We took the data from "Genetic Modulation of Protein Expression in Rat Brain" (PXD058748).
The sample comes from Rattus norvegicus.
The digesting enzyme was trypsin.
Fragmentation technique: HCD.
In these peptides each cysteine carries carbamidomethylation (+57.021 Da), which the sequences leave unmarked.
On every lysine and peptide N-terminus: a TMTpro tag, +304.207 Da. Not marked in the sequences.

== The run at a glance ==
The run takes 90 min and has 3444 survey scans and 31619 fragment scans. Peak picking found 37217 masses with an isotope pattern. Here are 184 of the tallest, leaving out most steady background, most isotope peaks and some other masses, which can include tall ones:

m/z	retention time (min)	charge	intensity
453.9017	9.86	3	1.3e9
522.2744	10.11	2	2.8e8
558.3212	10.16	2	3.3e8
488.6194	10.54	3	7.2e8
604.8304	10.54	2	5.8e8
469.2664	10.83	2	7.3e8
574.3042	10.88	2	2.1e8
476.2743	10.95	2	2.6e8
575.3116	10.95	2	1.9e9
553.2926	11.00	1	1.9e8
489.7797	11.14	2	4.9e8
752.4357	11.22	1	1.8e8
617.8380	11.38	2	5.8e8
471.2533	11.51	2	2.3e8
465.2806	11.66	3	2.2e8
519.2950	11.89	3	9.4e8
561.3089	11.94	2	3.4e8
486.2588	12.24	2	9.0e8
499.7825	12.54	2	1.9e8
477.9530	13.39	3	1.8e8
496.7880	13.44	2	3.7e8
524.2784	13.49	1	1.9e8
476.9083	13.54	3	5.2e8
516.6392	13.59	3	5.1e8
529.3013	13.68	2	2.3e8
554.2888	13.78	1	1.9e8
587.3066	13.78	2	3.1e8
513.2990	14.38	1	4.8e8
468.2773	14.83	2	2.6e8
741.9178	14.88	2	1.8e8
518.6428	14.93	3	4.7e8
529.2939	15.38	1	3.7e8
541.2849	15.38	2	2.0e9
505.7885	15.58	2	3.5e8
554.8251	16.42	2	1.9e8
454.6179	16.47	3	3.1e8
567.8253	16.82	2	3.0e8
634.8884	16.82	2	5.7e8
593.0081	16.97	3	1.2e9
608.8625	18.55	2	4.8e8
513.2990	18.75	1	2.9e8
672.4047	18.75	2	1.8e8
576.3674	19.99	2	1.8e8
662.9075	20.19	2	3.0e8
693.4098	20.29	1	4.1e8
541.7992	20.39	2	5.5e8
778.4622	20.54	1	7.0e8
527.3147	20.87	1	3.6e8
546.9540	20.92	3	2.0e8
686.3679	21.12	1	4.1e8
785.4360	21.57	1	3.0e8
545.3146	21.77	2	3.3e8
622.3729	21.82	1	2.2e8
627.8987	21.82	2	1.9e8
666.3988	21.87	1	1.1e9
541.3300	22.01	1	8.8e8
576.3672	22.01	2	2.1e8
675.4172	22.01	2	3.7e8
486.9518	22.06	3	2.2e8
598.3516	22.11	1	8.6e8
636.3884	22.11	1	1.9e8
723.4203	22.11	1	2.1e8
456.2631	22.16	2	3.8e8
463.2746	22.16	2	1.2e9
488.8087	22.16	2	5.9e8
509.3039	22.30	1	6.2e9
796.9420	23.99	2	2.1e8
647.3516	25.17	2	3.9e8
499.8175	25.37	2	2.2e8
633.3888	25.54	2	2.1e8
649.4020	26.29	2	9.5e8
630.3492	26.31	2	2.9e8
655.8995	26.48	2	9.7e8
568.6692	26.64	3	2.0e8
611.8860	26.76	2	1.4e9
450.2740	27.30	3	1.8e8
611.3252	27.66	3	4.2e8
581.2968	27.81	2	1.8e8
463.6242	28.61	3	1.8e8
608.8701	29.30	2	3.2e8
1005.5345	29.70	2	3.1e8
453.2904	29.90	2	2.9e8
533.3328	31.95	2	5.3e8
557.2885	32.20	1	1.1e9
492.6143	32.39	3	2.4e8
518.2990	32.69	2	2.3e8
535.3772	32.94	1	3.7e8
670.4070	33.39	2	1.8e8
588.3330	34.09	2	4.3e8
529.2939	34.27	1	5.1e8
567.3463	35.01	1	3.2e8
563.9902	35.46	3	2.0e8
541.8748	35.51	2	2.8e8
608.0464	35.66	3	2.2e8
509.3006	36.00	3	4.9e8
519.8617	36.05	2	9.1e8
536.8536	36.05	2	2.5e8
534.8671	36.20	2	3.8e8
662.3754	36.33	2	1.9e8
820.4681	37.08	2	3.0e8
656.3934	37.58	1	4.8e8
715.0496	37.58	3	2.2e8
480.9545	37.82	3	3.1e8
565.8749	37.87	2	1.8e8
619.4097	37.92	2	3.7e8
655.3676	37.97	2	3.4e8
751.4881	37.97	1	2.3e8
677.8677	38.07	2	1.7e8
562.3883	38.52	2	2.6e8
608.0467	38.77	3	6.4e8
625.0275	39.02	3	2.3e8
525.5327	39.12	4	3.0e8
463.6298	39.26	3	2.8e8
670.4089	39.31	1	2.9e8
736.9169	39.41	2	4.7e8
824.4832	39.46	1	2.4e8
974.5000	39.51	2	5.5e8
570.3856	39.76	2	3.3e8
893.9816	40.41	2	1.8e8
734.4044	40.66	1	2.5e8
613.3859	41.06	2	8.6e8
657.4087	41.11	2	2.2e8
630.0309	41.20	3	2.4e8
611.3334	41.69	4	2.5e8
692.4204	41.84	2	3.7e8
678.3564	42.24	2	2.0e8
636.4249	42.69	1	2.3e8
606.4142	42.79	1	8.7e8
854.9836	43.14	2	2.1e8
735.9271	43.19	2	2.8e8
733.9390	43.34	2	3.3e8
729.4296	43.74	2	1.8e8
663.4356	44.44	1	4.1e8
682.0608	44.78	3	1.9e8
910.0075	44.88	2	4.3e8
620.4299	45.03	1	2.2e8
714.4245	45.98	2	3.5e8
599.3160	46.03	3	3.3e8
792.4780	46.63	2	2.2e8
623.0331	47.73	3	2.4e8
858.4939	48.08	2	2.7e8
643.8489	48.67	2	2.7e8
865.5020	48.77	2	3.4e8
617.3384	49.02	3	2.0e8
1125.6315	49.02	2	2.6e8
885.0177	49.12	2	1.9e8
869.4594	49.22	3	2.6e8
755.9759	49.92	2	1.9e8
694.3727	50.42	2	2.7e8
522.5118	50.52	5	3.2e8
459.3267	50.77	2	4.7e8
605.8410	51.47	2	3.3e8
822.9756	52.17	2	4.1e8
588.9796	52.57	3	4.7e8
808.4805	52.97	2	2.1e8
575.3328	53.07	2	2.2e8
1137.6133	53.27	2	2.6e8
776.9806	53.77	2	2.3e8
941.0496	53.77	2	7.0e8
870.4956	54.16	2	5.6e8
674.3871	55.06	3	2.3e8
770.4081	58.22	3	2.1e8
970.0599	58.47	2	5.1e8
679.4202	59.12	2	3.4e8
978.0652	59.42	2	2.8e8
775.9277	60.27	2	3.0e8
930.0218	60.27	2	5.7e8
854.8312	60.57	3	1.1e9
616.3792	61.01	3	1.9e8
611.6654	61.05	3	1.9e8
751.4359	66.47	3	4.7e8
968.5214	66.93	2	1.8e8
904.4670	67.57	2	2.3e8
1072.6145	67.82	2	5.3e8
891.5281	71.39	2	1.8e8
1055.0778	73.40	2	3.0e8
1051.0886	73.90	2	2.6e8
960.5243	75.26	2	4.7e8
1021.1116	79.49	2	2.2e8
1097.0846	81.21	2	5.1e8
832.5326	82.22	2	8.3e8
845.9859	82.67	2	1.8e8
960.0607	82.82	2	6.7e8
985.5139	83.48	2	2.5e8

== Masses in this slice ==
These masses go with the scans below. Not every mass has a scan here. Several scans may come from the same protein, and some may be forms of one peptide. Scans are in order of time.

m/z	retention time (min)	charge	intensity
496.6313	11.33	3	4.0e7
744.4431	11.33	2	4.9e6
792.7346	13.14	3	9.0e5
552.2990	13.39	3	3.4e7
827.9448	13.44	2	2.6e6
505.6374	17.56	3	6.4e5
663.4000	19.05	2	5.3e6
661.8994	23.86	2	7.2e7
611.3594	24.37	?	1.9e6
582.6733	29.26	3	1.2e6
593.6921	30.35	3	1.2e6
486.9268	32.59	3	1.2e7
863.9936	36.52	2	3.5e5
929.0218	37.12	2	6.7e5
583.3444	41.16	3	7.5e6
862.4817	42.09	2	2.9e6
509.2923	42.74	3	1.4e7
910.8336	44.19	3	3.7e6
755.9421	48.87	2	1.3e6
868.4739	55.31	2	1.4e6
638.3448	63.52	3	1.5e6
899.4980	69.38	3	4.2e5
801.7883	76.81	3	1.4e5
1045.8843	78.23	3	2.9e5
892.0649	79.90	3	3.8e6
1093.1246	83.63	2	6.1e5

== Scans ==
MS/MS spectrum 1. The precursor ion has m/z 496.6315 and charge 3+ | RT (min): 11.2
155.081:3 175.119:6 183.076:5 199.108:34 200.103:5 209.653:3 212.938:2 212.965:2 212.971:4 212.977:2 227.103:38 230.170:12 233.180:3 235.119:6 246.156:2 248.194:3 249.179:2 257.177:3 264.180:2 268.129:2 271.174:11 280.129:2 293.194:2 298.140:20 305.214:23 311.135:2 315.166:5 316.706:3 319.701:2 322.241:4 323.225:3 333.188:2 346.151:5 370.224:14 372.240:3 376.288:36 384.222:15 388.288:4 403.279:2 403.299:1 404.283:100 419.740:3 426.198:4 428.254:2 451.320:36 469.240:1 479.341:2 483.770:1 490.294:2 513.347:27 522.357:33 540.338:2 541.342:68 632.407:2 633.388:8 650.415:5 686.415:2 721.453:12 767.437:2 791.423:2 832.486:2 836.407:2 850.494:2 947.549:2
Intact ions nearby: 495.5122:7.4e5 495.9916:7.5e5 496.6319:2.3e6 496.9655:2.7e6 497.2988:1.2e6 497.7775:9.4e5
Peptide matches:
1. VHPEAQAK (99%)
Protein: Proteasome activator complex subunit 1 (Psme1, Q63797)
Peak assignments:
404.283,b1
541.342,b2
227.103,PE internal
451.320,y1
376.288,a1
199.108,PE-CO internal
522.357,y2
513.347,a2
305.214,cleaved tag
298.140,PEA internal
384.222,b4^2
721.453,y4
271.174,b2^2
633.388,y3-NH3
235.119,HP internal
650.415,y3
200.103,AQ internal
426.198,PEAQ internal
419.740,b5^2
850.494,y5
632.407,y3-H2O
832.486,y5-H2O
319.701,b3^2
280.129,PEA-H2O internal
947.549,y6
767.437,b4
483.770,b6^2

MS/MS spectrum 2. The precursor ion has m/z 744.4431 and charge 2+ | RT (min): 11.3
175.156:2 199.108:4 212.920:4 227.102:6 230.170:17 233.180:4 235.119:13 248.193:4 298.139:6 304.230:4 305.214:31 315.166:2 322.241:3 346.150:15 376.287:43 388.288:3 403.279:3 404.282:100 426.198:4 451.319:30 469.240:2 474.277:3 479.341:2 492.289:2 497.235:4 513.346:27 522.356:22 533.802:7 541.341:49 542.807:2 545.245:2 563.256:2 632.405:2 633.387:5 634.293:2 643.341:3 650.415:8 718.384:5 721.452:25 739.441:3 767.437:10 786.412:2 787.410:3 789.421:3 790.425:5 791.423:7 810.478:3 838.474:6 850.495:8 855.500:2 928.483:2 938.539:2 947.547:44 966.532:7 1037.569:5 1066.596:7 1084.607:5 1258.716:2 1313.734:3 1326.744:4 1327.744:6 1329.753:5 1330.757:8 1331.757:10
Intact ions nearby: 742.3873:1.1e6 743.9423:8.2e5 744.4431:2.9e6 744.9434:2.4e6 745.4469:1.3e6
The same neutral mass as scan 1, in a different charge state and at about the same time. Recurring here: that scan's b2, b4, y1, y2, y3, y4, y5 and y6.
Peptide matches:
1. VHPEAQAK (99%)
Protein: Proteasome activator complex subunit 1 (Psme1, Q63797)
Peak assignments:
404.282,b1
541.341,b2
947.547,y6
376.287,a1
305.214,cleaved tag
451.319,y1
513.346,a2
721.452,y4
522.356,y2
235.119,HP internal
767.437,b4
650.415,y3
850.495,y5
966.532,b6
1066.596,y7-H2O
533.802,y7-H2O^2
227.102,PE internal
298.139,PEA internal
838.474,b5
633.387,y3-NH3
1084.607,y7
1037.569,b7
497.235,PEAQA internal
426.198,PEAQ internal
199.108,PE-CO internal
810.478,a5
474.277,y6^2
739.441,a4
542.807,y7^2
938.539,a6
632.405,y3-H2O

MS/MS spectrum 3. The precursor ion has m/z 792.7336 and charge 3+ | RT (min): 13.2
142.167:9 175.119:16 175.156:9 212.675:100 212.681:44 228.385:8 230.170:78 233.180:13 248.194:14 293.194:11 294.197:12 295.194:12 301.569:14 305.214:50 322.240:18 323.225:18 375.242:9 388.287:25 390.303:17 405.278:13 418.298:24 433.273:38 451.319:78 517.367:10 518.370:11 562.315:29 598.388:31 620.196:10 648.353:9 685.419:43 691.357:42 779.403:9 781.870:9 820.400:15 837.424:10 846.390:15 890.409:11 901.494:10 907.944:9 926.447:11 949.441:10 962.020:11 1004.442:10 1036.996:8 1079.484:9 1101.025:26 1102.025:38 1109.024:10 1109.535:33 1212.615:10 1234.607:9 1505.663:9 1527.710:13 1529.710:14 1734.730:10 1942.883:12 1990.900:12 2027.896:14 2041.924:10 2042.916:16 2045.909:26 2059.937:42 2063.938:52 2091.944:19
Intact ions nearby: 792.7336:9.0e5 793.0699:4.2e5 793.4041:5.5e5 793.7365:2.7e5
Peptide matches:
1. QEEERQEGGQSESFK (99%)
Protein: Probable ATP-dependent RNA helicase DDX46 (Ddx46, Q62780)
Peak assignments:
451.319,y1
305.214,cleaved tag
685.419,y3
691.357,b3
433.273,b1
598.388,y2
562.315,b2
820.400,b4
846.390,b12^2
405.278,a1
901.494,y5
907.944,y13^2
781.870,b11^2

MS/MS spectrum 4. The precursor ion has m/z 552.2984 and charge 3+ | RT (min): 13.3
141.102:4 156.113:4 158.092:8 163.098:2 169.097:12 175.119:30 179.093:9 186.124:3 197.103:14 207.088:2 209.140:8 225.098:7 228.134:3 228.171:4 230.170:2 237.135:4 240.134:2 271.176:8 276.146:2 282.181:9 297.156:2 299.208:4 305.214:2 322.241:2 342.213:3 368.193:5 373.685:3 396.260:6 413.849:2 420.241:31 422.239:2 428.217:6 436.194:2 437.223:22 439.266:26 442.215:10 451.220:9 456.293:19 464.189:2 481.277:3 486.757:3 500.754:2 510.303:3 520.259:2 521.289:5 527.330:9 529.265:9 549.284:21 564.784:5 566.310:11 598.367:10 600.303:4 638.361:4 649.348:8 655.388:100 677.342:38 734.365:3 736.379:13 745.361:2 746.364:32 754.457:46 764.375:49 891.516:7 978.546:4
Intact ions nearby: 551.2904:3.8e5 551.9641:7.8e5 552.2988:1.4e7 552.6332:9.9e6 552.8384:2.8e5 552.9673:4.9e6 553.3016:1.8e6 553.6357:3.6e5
Peptide matches:
1. DEQSHVGAAPALR (99%)
Protein: CRACD like (Cracdl, A0A8I6AQQ3)
Peak assignments:
655.388,y7
764.375,b4
754.457,y8
677.342,b3
746.364,b4-H2O
420.241,b1
175.119,y1
439.266,y4-NH3
549.284,b2
456.293,y4
197.103,SH-CO internal
736.379,a4
169.097,AP internal
598.367,y6
442.215,b5-H2O^2
527.330,y5
529.265,b7^2
451.220,b5^2
282.181,PAL internal
209.140,HV-CO internal
649.348,a3
271.176,y2-NH3
158.092,y1-NH3
225.098,SH internal
891.516,y9
564.784,b8^2
521.289,a2
978.546,y10
638.361,y7-NH3
237.135,HV internal
600.303,b9^2
141.102,AP-CO internal
510.303,y5-NH3
342.213,y3-NH3
228.134,VGA internal
500.754,b6^2
297.156,GAAP internal
305.214,cleaved tag
240.134,AAP internal
520.259,b7-H2O^2
207.088,SH-H2O internal

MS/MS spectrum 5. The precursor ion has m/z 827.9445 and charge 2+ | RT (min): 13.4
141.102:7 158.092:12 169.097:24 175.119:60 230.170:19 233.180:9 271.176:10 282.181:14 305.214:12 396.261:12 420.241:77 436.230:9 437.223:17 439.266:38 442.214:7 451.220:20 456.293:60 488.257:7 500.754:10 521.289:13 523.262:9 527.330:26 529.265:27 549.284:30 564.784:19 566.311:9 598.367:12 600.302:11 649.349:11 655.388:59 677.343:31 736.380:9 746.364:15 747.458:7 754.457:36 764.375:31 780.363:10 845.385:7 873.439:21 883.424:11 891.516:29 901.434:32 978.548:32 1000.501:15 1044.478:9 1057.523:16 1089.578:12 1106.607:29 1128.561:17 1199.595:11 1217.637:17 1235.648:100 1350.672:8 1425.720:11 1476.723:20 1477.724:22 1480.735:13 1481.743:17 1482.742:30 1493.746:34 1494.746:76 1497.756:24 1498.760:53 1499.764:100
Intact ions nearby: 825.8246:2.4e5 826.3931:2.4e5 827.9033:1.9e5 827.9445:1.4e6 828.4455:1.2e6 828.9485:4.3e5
The same neutral mass as scan 4, in a different charge state and at about the same time. Recurring here: that scan's y1, y4, y5, y6, y7, y8, y9 and y10.
Peptide matches:
1. DEQSHVGAAPALR (99%)
Protein: CRACD like (Cracdl, A0A8I6AQQ3)
Peak assignments:
1235.648,y12
420.241,b1
175.119,y1
456.293,y4
655.388,y7
439.266,y4-NH3
754.457,y8
901.434,b5
978.548,y10
677.343,b3
764.375,b4
549.284,b2
891.516,y9
1106.607,y11
529.265,b7^2
527.330,y5
169.097,AP internal
873.439,a5
564.784,b8^2
1128.561,b8
1217.637,y12-H2O
1057.523,b7
746.364,b4-H2O
1000.501,b6
282.181,PAL internal
521.289,a2
158.092,y1-NH3
305.214,cleaved tag
598.367,y6
1089.578,y11-NH3
883.424,b5-H2O
1199.595,b9
600.302,b9^2
649.349,a3
271.176,y2-NH3
500.754,b6^2
736.380,a4
1350.672,b11-NH3
141.102,AP-CO internal

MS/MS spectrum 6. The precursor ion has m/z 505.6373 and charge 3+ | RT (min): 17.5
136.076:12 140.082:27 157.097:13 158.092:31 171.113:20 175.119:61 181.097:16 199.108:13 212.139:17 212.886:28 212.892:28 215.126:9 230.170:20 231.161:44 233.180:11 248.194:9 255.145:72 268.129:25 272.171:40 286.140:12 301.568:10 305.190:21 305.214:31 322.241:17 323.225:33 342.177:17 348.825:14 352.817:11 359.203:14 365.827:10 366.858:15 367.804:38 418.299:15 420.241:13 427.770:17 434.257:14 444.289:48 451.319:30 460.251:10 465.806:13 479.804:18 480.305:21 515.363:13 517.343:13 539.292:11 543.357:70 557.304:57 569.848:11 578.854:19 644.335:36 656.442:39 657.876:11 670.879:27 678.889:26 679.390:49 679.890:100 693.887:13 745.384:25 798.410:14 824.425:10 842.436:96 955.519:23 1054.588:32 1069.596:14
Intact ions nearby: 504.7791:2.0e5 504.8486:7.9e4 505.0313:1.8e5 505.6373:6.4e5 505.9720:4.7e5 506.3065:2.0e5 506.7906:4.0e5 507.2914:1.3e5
Peptide matches:
1. RVLPTSPTSPR (99%)
Protein: SH3 and multiple ankyrin repeat domains protein 1 (Shank1, Q9WV48)
Peak assignments:
842.436,y8
255.145,y2-NH3
543.357,b2-NH3
175.119,y1
557.304,y5
231.161,b1^2
272.171,y2
656.442,b3-NH3
644.335,y6
1054.588,y10
305.214,cleaved tag
158.092,y1-NH3
268.129,PTS-H2O internal
745.384,y7
955.519,y9
480.305,b6^2 M+1
171.113,PT-CO internal
578.854,b8^2
479.804,b6^2
342.177,y3-NH3
427.770,b5-NH3^2
181.097,PT-H2O internal
359.203,y3
199.108,PT internal
286.140,PTS internal
569.848,b8-H2O^2
539.292,y5-H2O
824.425,y8-H2O
460.251,y4

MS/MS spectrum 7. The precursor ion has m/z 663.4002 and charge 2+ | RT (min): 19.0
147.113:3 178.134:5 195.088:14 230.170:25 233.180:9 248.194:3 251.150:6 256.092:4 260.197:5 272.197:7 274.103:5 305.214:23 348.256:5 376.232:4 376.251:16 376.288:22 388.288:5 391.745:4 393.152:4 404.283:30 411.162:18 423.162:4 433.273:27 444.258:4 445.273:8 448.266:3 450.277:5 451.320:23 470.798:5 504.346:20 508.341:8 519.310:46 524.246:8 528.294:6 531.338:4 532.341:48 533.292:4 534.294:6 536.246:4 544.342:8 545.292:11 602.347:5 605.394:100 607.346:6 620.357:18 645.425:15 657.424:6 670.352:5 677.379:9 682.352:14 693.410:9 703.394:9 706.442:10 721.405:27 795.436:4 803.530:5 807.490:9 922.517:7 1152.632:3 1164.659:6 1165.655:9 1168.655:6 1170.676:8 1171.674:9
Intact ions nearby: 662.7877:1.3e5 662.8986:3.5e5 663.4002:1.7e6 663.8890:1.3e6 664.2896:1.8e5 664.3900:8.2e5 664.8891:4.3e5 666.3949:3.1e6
Peptide matches:
1. VDTTPGK (99%)
Protein: Spermatogenesis-associated protein 2 (Spata2, Q66HP6)
Peak assignments:
605.394,y3
519.310,b2
404.283,b1
721.405,b4
305.214,cleaved tag
451.320,y1
376.288,a1
620.357,b3
706.442,y4
703.394,b4-H2O
807.490,y5
693.410,a4
508.341,y2
922.517,y6
602.347,b3-H2O

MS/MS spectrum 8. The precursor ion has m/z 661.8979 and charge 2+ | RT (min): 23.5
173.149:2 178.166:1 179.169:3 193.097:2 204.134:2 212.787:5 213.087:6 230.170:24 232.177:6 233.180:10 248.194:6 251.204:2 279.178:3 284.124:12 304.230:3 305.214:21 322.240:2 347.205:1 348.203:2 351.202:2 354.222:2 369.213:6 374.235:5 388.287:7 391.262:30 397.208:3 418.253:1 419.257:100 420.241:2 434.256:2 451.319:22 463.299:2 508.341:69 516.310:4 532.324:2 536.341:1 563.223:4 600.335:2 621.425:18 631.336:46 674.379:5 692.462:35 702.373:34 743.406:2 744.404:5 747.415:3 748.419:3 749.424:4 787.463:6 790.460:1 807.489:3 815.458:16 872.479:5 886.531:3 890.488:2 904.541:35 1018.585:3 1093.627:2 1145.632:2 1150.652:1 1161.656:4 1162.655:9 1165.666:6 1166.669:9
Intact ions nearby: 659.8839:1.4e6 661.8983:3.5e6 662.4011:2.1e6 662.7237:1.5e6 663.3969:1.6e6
Peptide matches:
1. NPDAIGK (99%)
Protein: NADH dehydrogenase [ubiquinone] 1 alpha subcomplex subunit 9, mitochondrial (Ndufa9, Q5BK63) (or a close relative)
Peak assignments:
419.257,b1
508.341,y2
631.336,b3
904.541,y6
692.462,y4
702.373,b4
391.262,a1
451.319,y1
305.214,cleaved tag
621.425,y3
815.458,b5
284.124,PDA internal
787.463,a5
213.087,PD internal
674.379,a4
872.479,b6
516.310,b2
397.208,PDAI internal
807.489,y5
886.531,y6-H2O
790.460,y5-NH3

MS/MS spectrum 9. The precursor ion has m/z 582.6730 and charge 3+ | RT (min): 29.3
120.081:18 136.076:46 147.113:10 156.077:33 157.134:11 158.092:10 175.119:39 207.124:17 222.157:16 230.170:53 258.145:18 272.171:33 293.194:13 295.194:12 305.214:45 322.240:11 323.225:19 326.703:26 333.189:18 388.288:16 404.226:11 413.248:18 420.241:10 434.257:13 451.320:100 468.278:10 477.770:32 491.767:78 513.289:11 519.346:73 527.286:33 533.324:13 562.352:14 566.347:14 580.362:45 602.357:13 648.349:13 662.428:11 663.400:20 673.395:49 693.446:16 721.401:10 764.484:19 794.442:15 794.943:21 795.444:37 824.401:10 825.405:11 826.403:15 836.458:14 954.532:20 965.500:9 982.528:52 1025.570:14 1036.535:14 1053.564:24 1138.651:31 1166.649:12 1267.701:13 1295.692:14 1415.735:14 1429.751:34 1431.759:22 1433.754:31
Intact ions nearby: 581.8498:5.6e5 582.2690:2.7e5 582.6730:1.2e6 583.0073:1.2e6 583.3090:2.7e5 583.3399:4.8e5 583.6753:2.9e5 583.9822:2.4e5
Peptide matches:
1. RASAYEALEK (90%)
Protein: Mitochondrial import receptor subunit TOM34 (Tomm34, Q3KRD5)
Peak assignments:
451.320,y1
491.767,b6^2
982.528,b6
673.395,b4-NH3
136.076,Y immonium
580.362,y2
305.214,cleaved tag
527.286,b7^2
1138.651,a8
1053.564,b7
954.532,a6
764.484,y4
693.446,y3
1295.692,b9
1025.570,a7
562.352,y2-H2O
836.458,b5-NH3
1036.535,b7-NH3
602.357,b3-NH3
1267.701,a9
648.349,b9^2
1166.649,b8
965.500,b6-NH3

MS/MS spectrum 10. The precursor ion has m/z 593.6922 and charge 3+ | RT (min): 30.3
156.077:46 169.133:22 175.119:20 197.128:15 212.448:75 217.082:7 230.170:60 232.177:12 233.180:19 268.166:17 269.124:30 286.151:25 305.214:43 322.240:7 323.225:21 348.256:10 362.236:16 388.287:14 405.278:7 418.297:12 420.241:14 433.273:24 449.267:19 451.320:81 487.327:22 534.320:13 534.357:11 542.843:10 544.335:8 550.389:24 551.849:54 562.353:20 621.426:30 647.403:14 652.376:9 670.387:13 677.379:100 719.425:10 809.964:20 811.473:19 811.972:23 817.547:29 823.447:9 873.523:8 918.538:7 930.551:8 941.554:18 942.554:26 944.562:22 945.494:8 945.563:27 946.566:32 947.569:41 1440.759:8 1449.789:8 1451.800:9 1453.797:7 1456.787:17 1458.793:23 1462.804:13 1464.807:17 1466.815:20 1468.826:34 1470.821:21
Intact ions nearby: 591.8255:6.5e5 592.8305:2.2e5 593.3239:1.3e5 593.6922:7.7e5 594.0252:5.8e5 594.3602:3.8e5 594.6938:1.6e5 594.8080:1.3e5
Peptide matches:
1. GSLDERPVAVK (99%)
Protein: receptor protein serine/threonine kinase (Bmpr2, F1LQC5)
Peak assignments:
677.379,b4
451.320,y1
551.849,y7^2
305.214,cleaved tag
621.426,y3
817.547,y5
550.389,y2
487.327,y6^2
562.353,b3
449.267,b2
268.166,PVA internal
362.236,b1
534.357,a3
542.843,y7-H2O^2
945.494,b6-NH3

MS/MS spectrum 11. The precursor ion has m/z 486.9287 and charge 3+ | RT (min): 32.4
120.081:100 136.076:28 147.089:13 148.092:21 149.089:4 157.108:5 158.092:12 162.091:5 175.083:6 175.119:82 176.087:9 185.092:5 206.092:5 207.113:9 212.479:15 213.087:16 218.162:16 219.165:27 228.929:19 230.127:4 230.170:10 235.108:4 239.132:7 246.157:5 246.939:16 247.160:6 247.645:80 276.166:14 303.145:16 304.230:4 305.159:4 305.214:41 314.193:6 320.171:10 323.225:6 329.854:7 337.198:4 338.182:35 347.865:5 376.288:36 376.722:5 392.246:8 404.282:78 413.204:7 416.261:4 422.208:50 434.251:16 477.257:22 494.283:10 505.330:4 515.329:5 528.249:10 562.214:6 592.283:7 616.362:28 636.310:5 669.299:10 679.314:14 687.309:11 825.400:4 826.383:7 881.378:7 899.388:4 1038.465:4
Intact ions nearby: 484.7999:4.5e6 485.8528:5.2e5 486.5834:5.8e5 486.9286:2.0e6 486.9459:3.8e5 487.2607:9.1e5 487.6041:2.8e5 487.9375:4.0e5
Peptide matches:
1. VPDFSDYRR (99%)
Protein: Cytochrome b-c1 complex subunit Rieske, mitochondrial (Uqcrfs1, P20788)
Peak assignments:
120.081,F immonium
175.119,y1
247.645,y3^2
404.282,b1
422.208,y6^2
305.214,cleaved tag
376.288,a1
136.076,Y immonium
616.362,b3
477.257,y3-NH3
213.087,PD internal
679.314,y5-NH3
158.092,y1-NH3
528.249,y8^2
494.283,y3
320.171,YR internal
207.113,FS-CO internal
239.132,y3-NH3^2
413.204,y6-H2O^2
826.383,y6-NH3
592.283,y4-NH3
314.193,y2-NH3
562.214,PDFSD internal
185.092,PD-CO internal
157.108,y1-H2O
305.159,y4^2
235.108,FS internal
825.400,y6-H2O
1038.465,y8-NH3

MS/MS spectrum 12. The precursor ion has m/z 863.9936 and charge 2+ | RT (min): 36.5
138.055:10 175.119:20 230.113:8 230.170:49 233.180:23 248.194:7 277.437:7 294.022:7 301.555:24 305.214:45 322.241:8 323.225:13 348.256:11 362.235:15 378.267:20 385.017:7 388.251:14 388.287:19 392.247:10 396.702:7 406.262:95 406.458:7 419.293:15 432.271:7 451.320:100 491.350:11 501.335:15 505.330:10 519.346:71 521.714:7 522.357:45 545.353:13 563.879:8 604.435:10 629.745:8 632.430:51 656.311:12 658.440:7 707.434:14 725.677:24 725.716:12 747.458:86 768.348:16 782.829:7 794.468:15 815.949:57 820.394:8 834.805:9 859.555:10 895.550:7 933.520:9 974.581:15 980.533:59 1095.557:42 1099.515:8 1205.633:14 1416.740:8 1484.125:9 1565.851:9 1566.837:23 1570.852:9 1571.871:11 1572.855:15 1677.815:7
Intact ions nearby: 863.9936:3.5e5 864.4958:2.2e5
Peptide matches:
1. TILDEGDEVK (95%)
Protein: Jade family PHD finger 3 (Jade3, A0A8I5ZTH1)
Peak assignments:
451.320,y1
406.262,b1
747.458,b4
519.346,b2
632.430,b3
305.214,cleaved tag
1095.557,y7
378.267,a1
501.335,b2-H2O
491.350,a2
604.435,a3
933.520,b6

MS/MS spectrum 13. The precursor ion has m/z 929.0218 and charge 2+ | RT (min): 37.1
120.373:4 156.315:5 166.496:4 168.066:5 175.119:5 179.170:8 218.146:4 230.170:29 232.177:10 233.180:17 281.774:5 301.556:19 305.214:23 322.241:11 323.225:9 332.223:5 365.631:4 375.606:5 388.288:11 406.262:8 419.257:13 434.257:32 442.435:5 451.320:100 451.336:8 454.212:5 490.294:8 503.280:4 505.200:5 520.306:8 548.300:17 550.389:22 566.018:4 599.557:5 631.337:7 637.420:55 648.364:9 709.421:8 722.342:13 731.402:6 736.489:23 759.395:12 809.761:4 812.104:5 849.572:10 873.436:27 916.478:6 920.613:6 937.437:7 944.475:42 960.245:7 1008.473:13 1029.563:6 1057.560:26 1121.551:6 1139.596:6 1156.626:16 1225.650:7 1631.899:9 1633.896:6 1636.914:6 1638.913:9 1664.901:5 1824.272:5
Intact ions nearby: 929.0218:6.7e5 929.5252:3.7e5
Peptide matches:
1. ENM[+15.9949]QNAIVSVK (99%)
Protein: Inactive phospholipase C-like protein 1 (Plcl1, Q62688)
Peak assignments:
451.320,y1
637.420,y3
944.475,b6-CH4SO
434.257,b1
873.436,b5-CH4SO
1057.560,b7-CH4SO
736.489,y4
305.214,cleaved tag
550.389,y2
548.300,b2
1156.626,b8-CH4SO
1008.473,b6
759.395,b4-CH4SO
849.572,y5
406.262,a1
520.306,a2
631.337,b3-CH4SO
937.437,b5
920.613,y6
1121.551,b7

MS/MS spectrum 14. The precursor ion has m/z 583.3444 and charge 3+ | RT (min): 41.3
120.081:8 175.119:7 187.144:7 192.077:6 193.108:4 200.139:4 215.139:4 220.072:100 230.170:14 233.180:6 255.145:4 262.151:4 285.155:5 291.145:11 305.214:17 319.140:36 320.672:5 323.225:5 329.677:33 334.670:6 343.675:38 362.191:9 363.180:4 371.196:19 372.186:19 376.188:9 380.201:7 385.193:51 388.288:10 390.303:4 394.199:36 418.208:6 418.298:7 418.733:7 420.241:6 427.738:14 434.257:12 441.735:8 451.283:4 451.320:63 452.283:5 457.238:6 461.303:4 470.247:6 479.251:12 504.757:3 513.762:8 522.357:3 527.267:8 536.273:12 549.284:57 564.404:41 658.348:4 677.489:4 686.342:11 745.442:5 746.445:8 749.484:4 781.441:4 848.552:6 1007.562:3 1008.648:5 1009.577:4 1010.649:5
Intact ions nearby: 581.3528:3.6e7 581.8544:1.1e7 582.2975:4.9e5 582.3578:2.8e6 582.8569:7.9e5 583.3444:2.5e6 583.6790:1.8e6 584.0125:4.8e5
Peptide matches:
1. EDHTLGNIIK (99%)
Protein: Polymerase (RNA) II (DNA directed) polypeptide J (Predicted) (Polr2j, A6J085)
Peak assignments:
451.320,y1
549.284,b2
385.193,b4-H2O^2
564.404,y2
343.675,b3^2
394.199,b4^2
305.214,cleaved tag
434.257,b1
536.273,b7^2
479.251,b6^2
686.342,b3
527.267,b7-H2O^2
441.735,b5-H2O^2
187.144,TL-CO internal
470.247,b6-H2O^2
334.670,b3-H2O^2
848.552,y5
285.155,LGN internal
215.139,TL internal
658.348,a3
677.489,y3

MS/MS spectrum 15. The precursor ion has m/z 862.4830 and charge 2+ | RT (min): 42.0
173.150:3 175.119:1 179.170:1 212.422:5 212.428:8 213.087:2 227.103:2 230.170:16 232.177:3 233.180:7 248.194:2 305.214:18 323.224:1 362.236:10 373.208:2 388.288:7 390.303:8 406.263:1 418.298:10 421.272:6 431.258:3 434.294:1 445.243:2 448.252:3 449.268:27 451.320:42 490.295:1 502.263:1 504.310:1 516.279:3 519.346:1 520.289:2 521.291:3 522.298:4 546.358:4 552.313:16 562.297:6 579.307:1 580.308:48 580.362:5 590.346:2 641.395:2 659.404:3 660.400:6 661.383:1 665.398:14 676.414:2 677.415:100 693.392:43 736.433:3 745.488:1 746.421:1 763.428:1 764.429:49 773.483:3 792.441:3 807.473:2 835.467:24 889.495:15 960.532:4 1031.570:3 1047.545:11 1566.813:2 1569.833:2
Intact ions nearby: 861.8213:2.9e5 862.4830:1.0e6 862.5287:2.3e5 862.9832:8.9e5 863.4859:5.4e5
Peptide matches:
1. GSMIAAPDPEK (99%)
Protein: Alpha-mannosidase 2C1 (Man2c1, P21139)
Peak assignments:
677.415,y3
764.429,b5
580.308,b3
693.392,b4
451.320,y1
449.268,b2
835.467,b6
305.214,cleaved tag
552.313,a3
889.495,y5
665.398,a4
1047.545,b8
362.236,b1
562.297,b3-H2O
421.272,a2
580.362,y2
960.532,y6
736.433,a5
431.258,b2-H2O
659.404,y3-H2O
1031.570,y7
792.441,y4
213.087,PD internal
807.473,a6
227.103,PE internal
434.294,y1-NH3
746.421,b5-H2O

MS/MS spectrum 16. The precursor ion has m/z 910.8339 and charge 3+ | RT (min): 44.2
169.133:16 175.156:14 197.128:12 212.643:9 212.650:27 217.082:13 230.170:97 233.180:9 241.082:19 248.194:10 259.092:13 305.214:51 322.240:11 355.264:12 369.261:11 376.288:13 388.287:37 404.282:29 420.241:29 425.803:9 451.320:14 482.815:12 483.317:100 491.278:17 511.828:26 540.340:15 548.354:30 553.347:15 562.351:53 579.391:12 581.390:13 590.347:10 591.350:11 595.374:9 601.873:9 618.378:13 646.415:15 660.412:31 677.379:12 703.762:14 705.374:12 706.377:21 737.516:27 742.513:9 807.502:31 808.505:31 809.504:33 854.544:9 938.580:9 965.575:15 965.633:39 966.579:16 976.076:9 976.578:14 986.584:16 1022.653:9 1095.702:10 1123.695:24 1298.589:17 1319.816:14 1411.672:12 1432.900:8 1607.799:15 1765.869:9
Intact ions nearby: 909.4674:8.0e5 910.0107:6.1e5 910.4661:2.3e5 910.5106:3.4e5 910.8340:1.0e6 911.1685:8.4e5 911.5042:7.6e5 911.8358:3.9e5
Peptide matches:
1. KLDGTPVIKEDEEEES (90%)
Protein: Dynein axonemal light chain 1 (Dnal1, A0A096MJZ0)
Peak assignments:
483.317,b3^2
562.351,b5^2
305.214,cleaved tag
965.633,b3
660.412,b7^2
737.516,b1
511.828,b4^2
1123.695,b5
1298.589,y8
986.584,PVIKED internal
1607.799,y11
553.347,b5-H2O^2
1319.816,b7
217.082,y2-H2O
677.379,KED internal
1411.672,y9
369.261,b1^2
1095.702,a5
1022.653,b4
742.513,PVIK internal
601.873,b6-H2O^2
425.803,b2^2
1765.869,y13
1432.900,b8

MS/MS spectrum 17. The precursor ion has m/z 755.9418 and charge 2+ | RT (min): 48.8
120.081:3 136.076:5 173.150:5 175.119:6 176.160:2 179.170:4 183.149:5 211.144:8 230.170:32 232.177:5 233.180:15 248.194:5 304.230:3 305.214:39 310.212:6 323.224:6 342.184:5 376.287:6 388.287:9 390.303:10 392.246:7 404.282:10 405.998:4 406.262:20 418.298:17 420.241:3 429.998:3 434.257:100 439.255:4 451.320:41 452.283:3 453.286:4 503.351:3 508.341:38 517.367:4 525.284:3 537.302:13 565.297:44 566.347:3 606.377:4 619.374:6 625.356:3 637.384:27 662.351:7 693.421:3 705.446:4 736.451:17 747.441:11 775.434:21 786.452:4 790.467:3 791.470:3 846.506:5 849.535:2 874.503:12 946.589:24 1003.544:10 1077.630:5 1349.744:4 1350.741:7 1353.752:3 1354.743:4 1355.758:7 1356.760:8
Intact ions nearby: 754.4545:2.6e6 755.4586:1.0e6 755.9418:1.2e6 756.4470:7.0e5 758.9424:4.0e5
Peptide matches:
1. EMPLVEGK (99%)
Protein: Regulator of G-protein signaling 3 (Rgs3, P49797)
Peak assignments:
434.257,b1
565.297,b2
451.320,y1
305.214,cleaved tag
508.341,y2
637.384,y3
946.589,y6
775.434,b4
406.262,a1
736.451,y4
537.302,a2
874.503,b5
747.441,a4
1003.544,b6
211.144,PL internal
662.351,b3
619.374,y3-H2O
310.212,PLV internal
1077.630,y7
183.149,PL-CO internal
846.506,a5
342.184,MPL internal
439.255,PLVE internal
849.535,y5

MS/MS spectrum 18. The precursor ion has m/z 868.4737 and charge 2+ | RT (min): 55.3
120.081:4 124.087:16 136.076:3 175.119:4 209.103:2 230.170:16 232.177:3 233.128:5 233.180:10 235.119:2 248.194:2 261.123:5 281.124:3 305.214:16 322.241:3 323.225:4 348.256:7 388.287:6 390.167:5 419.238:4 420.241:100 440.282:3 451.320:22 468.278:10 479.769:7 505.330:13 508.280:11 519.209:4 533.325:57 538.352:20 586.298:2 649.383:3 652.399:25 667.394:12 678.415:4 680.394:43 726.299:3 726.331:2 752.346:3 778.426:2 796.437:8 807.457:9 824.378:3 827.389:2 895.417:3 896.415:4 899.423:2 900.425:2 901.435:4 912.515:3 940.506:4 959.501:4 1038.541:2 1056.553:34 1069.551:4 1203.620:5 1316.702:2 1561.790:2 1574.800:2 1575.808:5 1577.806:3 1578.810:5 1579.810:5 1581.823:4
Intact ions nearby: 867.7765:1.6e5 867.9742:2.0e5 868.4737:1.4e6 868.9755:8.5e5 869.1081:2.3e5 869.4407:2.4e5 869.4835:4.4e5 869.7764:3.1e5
Peptide matches:
1. DLFPYEESK (99%)
Protein: Hepatoma-derived growth factor (Hdgf, Q8VHK7)
Peak assignments:
420.241,b1
533.325,b2
680.394,b3
1056.553,y6
652.399,a3
451.320,y1
538.352,y2
305.214,cleaved tag
505.330,a2
667.394,y3
796.437,y4
261.123,PY internal
390.167,PYE internal
233.128,PY-CO internal
1203.620,y7
120.081,F immonium
519.209,PYEE internal
1069.551,b6
959.501,y5
940.506,b5
136.076,Y immonium
649.383,y3-H2O
912.515,a5
778.426,y4-H2O
1038.541,y6-H2O
1316.702,y8

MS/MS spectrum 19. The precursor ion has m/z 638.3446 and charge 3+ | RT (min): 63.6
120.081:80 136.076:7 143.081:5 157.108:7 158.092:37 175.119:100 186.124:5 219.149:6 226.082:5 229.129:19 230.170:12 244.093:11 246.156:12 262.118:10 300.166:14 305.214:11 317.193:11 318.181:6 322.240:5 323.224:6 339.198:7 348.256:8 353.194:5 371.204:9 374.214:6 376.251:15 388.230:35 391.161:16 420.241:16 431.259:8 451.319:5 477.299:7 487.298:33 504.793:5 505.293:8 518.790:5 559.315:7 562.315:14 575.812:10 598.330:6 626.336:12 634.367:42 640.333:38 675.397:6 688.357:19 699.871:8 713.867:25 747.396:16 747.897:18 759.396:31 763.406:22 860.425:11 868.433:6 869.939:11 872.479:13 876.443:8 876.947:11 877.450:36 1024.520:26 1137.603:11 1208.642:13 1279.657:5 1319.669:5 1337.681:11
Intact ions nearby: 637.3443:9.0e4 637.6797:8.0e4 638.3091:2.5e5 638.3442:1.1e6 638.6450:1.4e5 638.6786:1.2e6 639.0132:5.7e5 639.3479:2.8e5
Peptide matches:
1. DREALFNEFVAAAR (99%)
Protein: Transcription elongation regulator 1 (Tcerg1, A0ABK0LU61)
Peak assignments:
175.119,y1
120.081,F immonium
634.367,y6
640.333,b8^2
158.092,y1-NH3
877.450,y8
388.230,y4
487.298,y5
759.396,b4-NH3
1024.520,y9
713.867,b9^2
763.406,y7
229.129,y2-NH3
688.357,b3-NH3
747.897,y13^2 M+1
747.396,y13^2
420.241,b1
391.161,FNE internal
300.166,y3-NH3
872.479,b5-NH3
1208.642,y11
246.156,y2
1337.681,y12
244.093,NE internal
305.214,cleaved tag
1137.603,y10
317.193,y3
860.425,y8-NH3
575.812,b7^2
262.118,FN internal
371.204,y4-NH3
157.108,y1-H2O
559.315,b2-NH3
318.181,FVA internal
1319.669,y12-H2O
226.082,NE-H2O internal
1279.657,b8
143.081,AA internal
518.790,b6^2
353.194,b3^2

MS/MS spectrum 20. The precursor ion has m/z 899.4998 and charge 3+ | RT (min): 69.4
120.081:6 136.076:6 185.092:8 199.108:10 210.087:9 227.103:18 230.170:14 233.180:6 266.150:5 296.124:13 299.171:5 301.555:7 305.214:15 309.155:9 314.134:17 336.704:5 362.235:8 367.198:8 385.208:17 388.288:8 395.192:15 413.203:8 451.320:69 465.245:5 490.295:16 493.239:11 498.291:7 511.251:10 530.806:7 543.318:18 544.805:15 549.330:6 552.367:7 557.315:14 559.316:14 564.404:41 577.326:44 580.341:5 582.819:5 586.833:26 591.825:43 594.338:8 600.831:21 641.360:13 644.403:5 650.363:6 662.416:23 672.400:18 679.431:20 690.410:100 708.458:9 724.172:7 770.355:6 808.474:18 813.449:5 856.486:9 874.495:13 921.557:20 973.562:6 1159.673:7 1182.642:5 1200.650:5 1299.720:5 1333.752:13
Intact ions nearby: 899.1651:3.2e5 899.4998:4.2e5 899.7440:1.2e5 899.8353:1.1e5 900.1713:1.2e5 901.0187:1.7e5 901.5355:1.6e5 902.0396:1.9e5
Peptide matches:
1. GQSLPSVM[+15.9949]GSVPESVLEDIK (90%)
Protein: Actin related protein 10 (Actr10, A0A8I6A8R4)
Peak assignments:
690.410,b4
451.320,y1
577.326,b3
564.404,y2
662.416,a4
921.557,y5
679.431,y3
227.103,PE internal
808.474,y4
672.400,b4-H2O
385.208,SLPS internal
314.134,PES internal
490.295,b2
305.214,cleaved tag
559.316,b3-H2O
296.124,PES-H2O internal
1333.752,y9
874.495,b6
199.108,PE-CO internal
856.486,b6-H2O
413.203,SVPE internal
362.235,b1
185.092,PS internal
973.562,b7
549.330,a3
1200.650,b10-CH4SO
1299.720,b11-CH4SO

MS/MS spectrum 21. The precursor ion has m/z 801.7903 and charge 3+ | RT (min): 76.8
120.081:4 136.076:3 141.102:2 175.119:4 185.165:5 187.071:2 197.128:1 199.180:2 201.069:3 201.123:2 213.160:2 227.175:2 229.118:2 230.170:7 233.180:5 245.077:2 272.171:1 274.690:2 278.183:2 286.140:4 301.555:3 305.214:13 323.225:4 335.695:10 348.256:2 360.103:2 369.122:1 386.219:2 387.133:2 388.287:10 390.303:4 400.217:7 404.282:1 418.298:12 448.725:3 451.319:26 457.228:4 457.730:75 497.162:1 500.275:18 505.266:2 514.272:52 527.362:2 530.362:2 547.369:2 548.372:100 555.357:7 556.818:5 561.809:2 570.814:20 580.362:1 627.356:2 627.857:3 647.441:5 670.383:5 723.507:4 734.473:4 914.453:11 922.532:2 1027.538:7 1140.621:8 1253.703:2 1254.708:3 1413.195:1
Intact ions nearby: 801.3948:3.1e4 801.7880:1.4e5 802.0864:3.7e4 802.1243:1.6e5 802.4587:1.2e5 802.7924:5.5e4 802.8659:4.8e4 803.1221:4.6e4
Peptide matches:
1. LHDEDLLLVEGMSVPK (99%)
Protein: Bifunctional UDP-N-acetylglucosamine 2-epimerase/N-acetylmannosamine kinase (Gne, O35826)
Peak assignments:
548.372,y2
457.730,b5^2
514.272,b6^2
451.319,y1
570.814,b7^2
305.214,cleaved tag
418.298,b1
914.453,b5
335.695,b3^2
1140.621,b7
400.217,b4^2
555.357,b2
1027.538,b6
185.165,LV-CO internal
670.383,b3
647.441,y3
286.140,VEG internal
390.303,a1
734.473,y4
448.725,b5-H2O^2
1254.708,b8 M+1
505.266,b6-H2O^2
360.103,DED internal
1253.703,b8
187.071,EG internal
213.160,LV internal
627.356,b8^2
201.123,DL-CO internal
530.362,y2-H2O
527.362,a2
229.118,DL internal
227.175,LL internal
274.690,y2^2
199.180,LL-CO internal
245.077,DE internal
561.809,b7-H2O^2
278.183,b2^2
922.532,y6
497.162,HDED internal
197.128,VP internal

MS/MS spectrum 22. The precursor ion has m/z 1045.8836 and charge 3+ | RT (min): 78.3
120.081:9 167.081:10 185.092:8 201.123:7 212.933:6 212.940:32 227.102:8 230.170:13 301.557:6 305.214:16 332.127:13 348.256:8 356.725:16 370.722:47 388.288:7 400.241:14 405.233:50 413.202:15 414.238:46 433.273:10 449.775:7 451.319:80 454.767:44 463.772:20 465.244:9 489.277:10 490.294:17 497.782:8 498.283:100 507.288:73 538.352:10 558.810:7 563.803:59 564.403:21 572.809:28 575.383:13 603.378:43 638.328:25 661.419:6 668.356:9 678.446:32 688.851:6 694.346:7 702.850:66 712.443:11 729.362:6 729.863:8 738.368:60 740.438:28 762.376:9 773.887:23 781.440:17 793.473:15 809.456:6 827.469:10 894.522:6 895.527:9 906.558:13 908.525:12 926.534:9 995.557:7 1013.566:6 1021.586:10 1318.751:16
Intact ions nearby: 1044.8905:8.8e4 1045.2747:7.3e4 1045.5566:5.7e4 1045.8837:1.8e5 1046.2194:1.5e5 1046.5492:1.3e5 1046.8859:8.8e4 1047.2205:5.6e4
Peptide matches:
1. QGLHSVSMMEAAAAEPSLDLDNLK (99%)
Protein: receptor protein serine/threonine kinase (Bmpr2, F1LQC5)
Peak assignments:
498.283,b7-H2O^2
451.319,y1
507.288,b7^2
702.850,b10^2
738.368,b11^2
563.803,b8-H2O^2
405.233,b5-H2O^2
370.722,b4^2
414.238,b5^2
454.767,b6-H2O^2
603.378,b3
678.446,y3
740.438,b4
572.809,b8^2
638.328,b9^2
773.887,b12^2
564.403,y2
463.772,b6^2
490.294,b2
1318.751,y9
305.214,cleaved tag
793.473,y4
413.202,PSLD internal
575.383,a3
906.558,y5
332.127,MEA internal
908.525,b6-H2O
712.443,a4
827.469,b5
433.273,b1
1021.586,y6
167.081,PS-H2O internal
926.534,b6
227.102,EP internal
729.863,b11-H2O^2 M+1
185.092,PS internal
995.557,b7-H2O
201.123,SL internal
661.419,y3-NH3
1013.566,b7
729.362,b11-H2O^2
809.456,b5-H2O

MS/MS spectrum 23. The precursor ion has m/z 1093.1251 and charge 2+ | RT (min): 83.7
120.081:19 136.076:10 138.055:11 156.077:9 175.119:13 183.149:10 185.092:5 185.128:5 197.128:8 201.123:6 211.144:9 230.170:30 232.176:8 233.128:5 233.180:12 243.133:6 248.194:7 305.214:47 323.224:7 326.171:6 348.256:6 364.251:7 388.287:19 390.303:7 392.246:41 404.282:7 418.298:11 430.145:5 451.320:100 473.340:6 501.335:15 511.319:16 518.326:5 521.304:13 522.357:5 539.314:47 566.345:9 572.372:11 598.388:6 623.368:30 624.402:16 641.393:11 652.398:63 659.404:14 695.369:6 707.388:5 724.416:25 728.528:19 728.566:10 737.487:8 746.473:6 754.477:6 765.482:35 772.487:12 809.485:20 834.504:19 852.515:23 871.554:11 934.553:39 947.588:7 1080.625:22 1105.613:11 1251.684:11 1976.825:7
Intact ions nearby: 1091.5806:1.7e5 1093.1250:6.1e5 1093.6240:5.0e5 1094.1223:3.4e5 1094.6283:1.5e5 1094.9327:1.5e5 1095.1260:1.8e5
Peptide matches:
1. SFLLSLDGNPLTGDK (99%)
Protein: Sodium channel protein type 3 subunit alpha (Scn3a, P08104)
Peak assignments:
451.320,y1
652.398,b3
305.214,cleaved tag
539.314,b2
392.246,b1
934.553,y6
765.482,b4
623.368,y3
724.416,y4
852.515,b5
1080.625,b7
834.504,b5-H2O
120.081,F immonium
624.402,a3
511.319,a2
521.304,b2-H2O
1105.613,y8
1251.684,b9
183.149,PL-CO internal
211.144,PL internal
566.345,y2
737.487,a4
947.588,b6-H2O
364.251,a1
201.123,LS internal
707.388,y4-NH3

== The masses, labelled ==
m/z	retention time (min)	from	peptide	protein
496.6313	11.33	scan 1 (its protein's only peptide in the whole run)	VHPEAQAK	Psme1 (rests on one peptide)
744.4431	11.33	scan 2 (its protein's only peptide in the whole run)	VHPEAQAK	Psme1 (rests on one peptide)
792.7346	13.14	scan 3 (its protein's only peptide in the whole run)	QEEERQEGGQSESFK	Ddx46 (rests on one peptide)
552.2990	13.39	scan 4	DEQSHVGAAPALR	Cracdl
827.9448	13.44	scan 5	DEQSHVGAAPALR	Cracdl
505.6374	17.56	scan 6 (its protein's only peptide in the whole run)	RVLPTSPTSPR	Shank1 (rests on one peptide)
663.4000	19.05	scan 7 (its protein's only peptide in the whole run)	VDTTPGK	Spata2 (rests on one peptide)
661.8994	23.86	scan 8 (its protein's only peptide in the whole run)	NPDAIGK	Ndufa9 (or a close relative) (rests on one peptide)
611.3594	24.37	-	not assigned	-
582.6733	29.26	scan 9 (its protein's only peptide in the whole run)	RASAYEALEK	Tomm34 (rests on one peptide)
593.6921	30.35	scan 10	GSLDERPVAVK	Bmpr2
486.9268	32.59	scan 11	VPDFSDYRR	Uqcrfs1
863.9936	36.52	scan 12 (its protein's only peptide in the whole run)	TILDEGDEVK	Jade3 (rests on one peptide)
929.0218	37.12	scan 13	ENM[+15.9949]QNAIVSVK	Plcl1
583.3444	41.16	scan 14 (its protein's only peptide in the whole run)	EDHTLGNIIK	Polr2j (rests on one peptide)
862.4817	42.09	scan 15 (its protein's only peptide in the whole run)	GSMIAAPDPEK	Man2c1 (rests on one peptide)
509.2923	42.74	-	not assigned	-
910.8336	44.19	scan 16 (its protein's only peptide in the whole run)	KLDGTPVIKEDEEEES	Dnal1 (rests on one peptide)
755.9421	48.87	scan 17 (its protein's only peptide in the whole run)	EMPLVEGK	Rgs3 (rests on one peptide)
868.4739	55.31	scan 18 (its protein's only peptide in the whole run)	DLFPYEESK	Hdgf (rests on one peptide)
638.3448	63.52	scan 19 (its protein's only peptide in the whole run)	DREALFNEFVAAAR	Tcerg1 (rests on one peptide)
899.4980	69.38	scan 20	GQSLPSVM[+15.9949]GSVPESVLEDIK	Actr10
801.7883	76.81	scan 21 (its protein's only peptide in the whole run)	LHDEDLLLVEGMSVPK	Gne (rests on one peptide)
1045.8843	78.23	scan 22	QGLHSVSMMEAAAAEPSLDLDNLK	Bmpr2
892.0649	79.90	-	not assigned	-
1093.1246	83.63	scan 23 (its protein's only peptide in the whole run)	SFLLSLDGNPLTGDK	Scn3a (rests on one peptide)

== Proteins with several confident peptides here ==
- Scans 10 and 22: 2 peptides of receptor protein serine/threonine kinase (Bmpr2, F1LQC5). These scans cover residues 195-218 and 234-244 of its 1052 residues.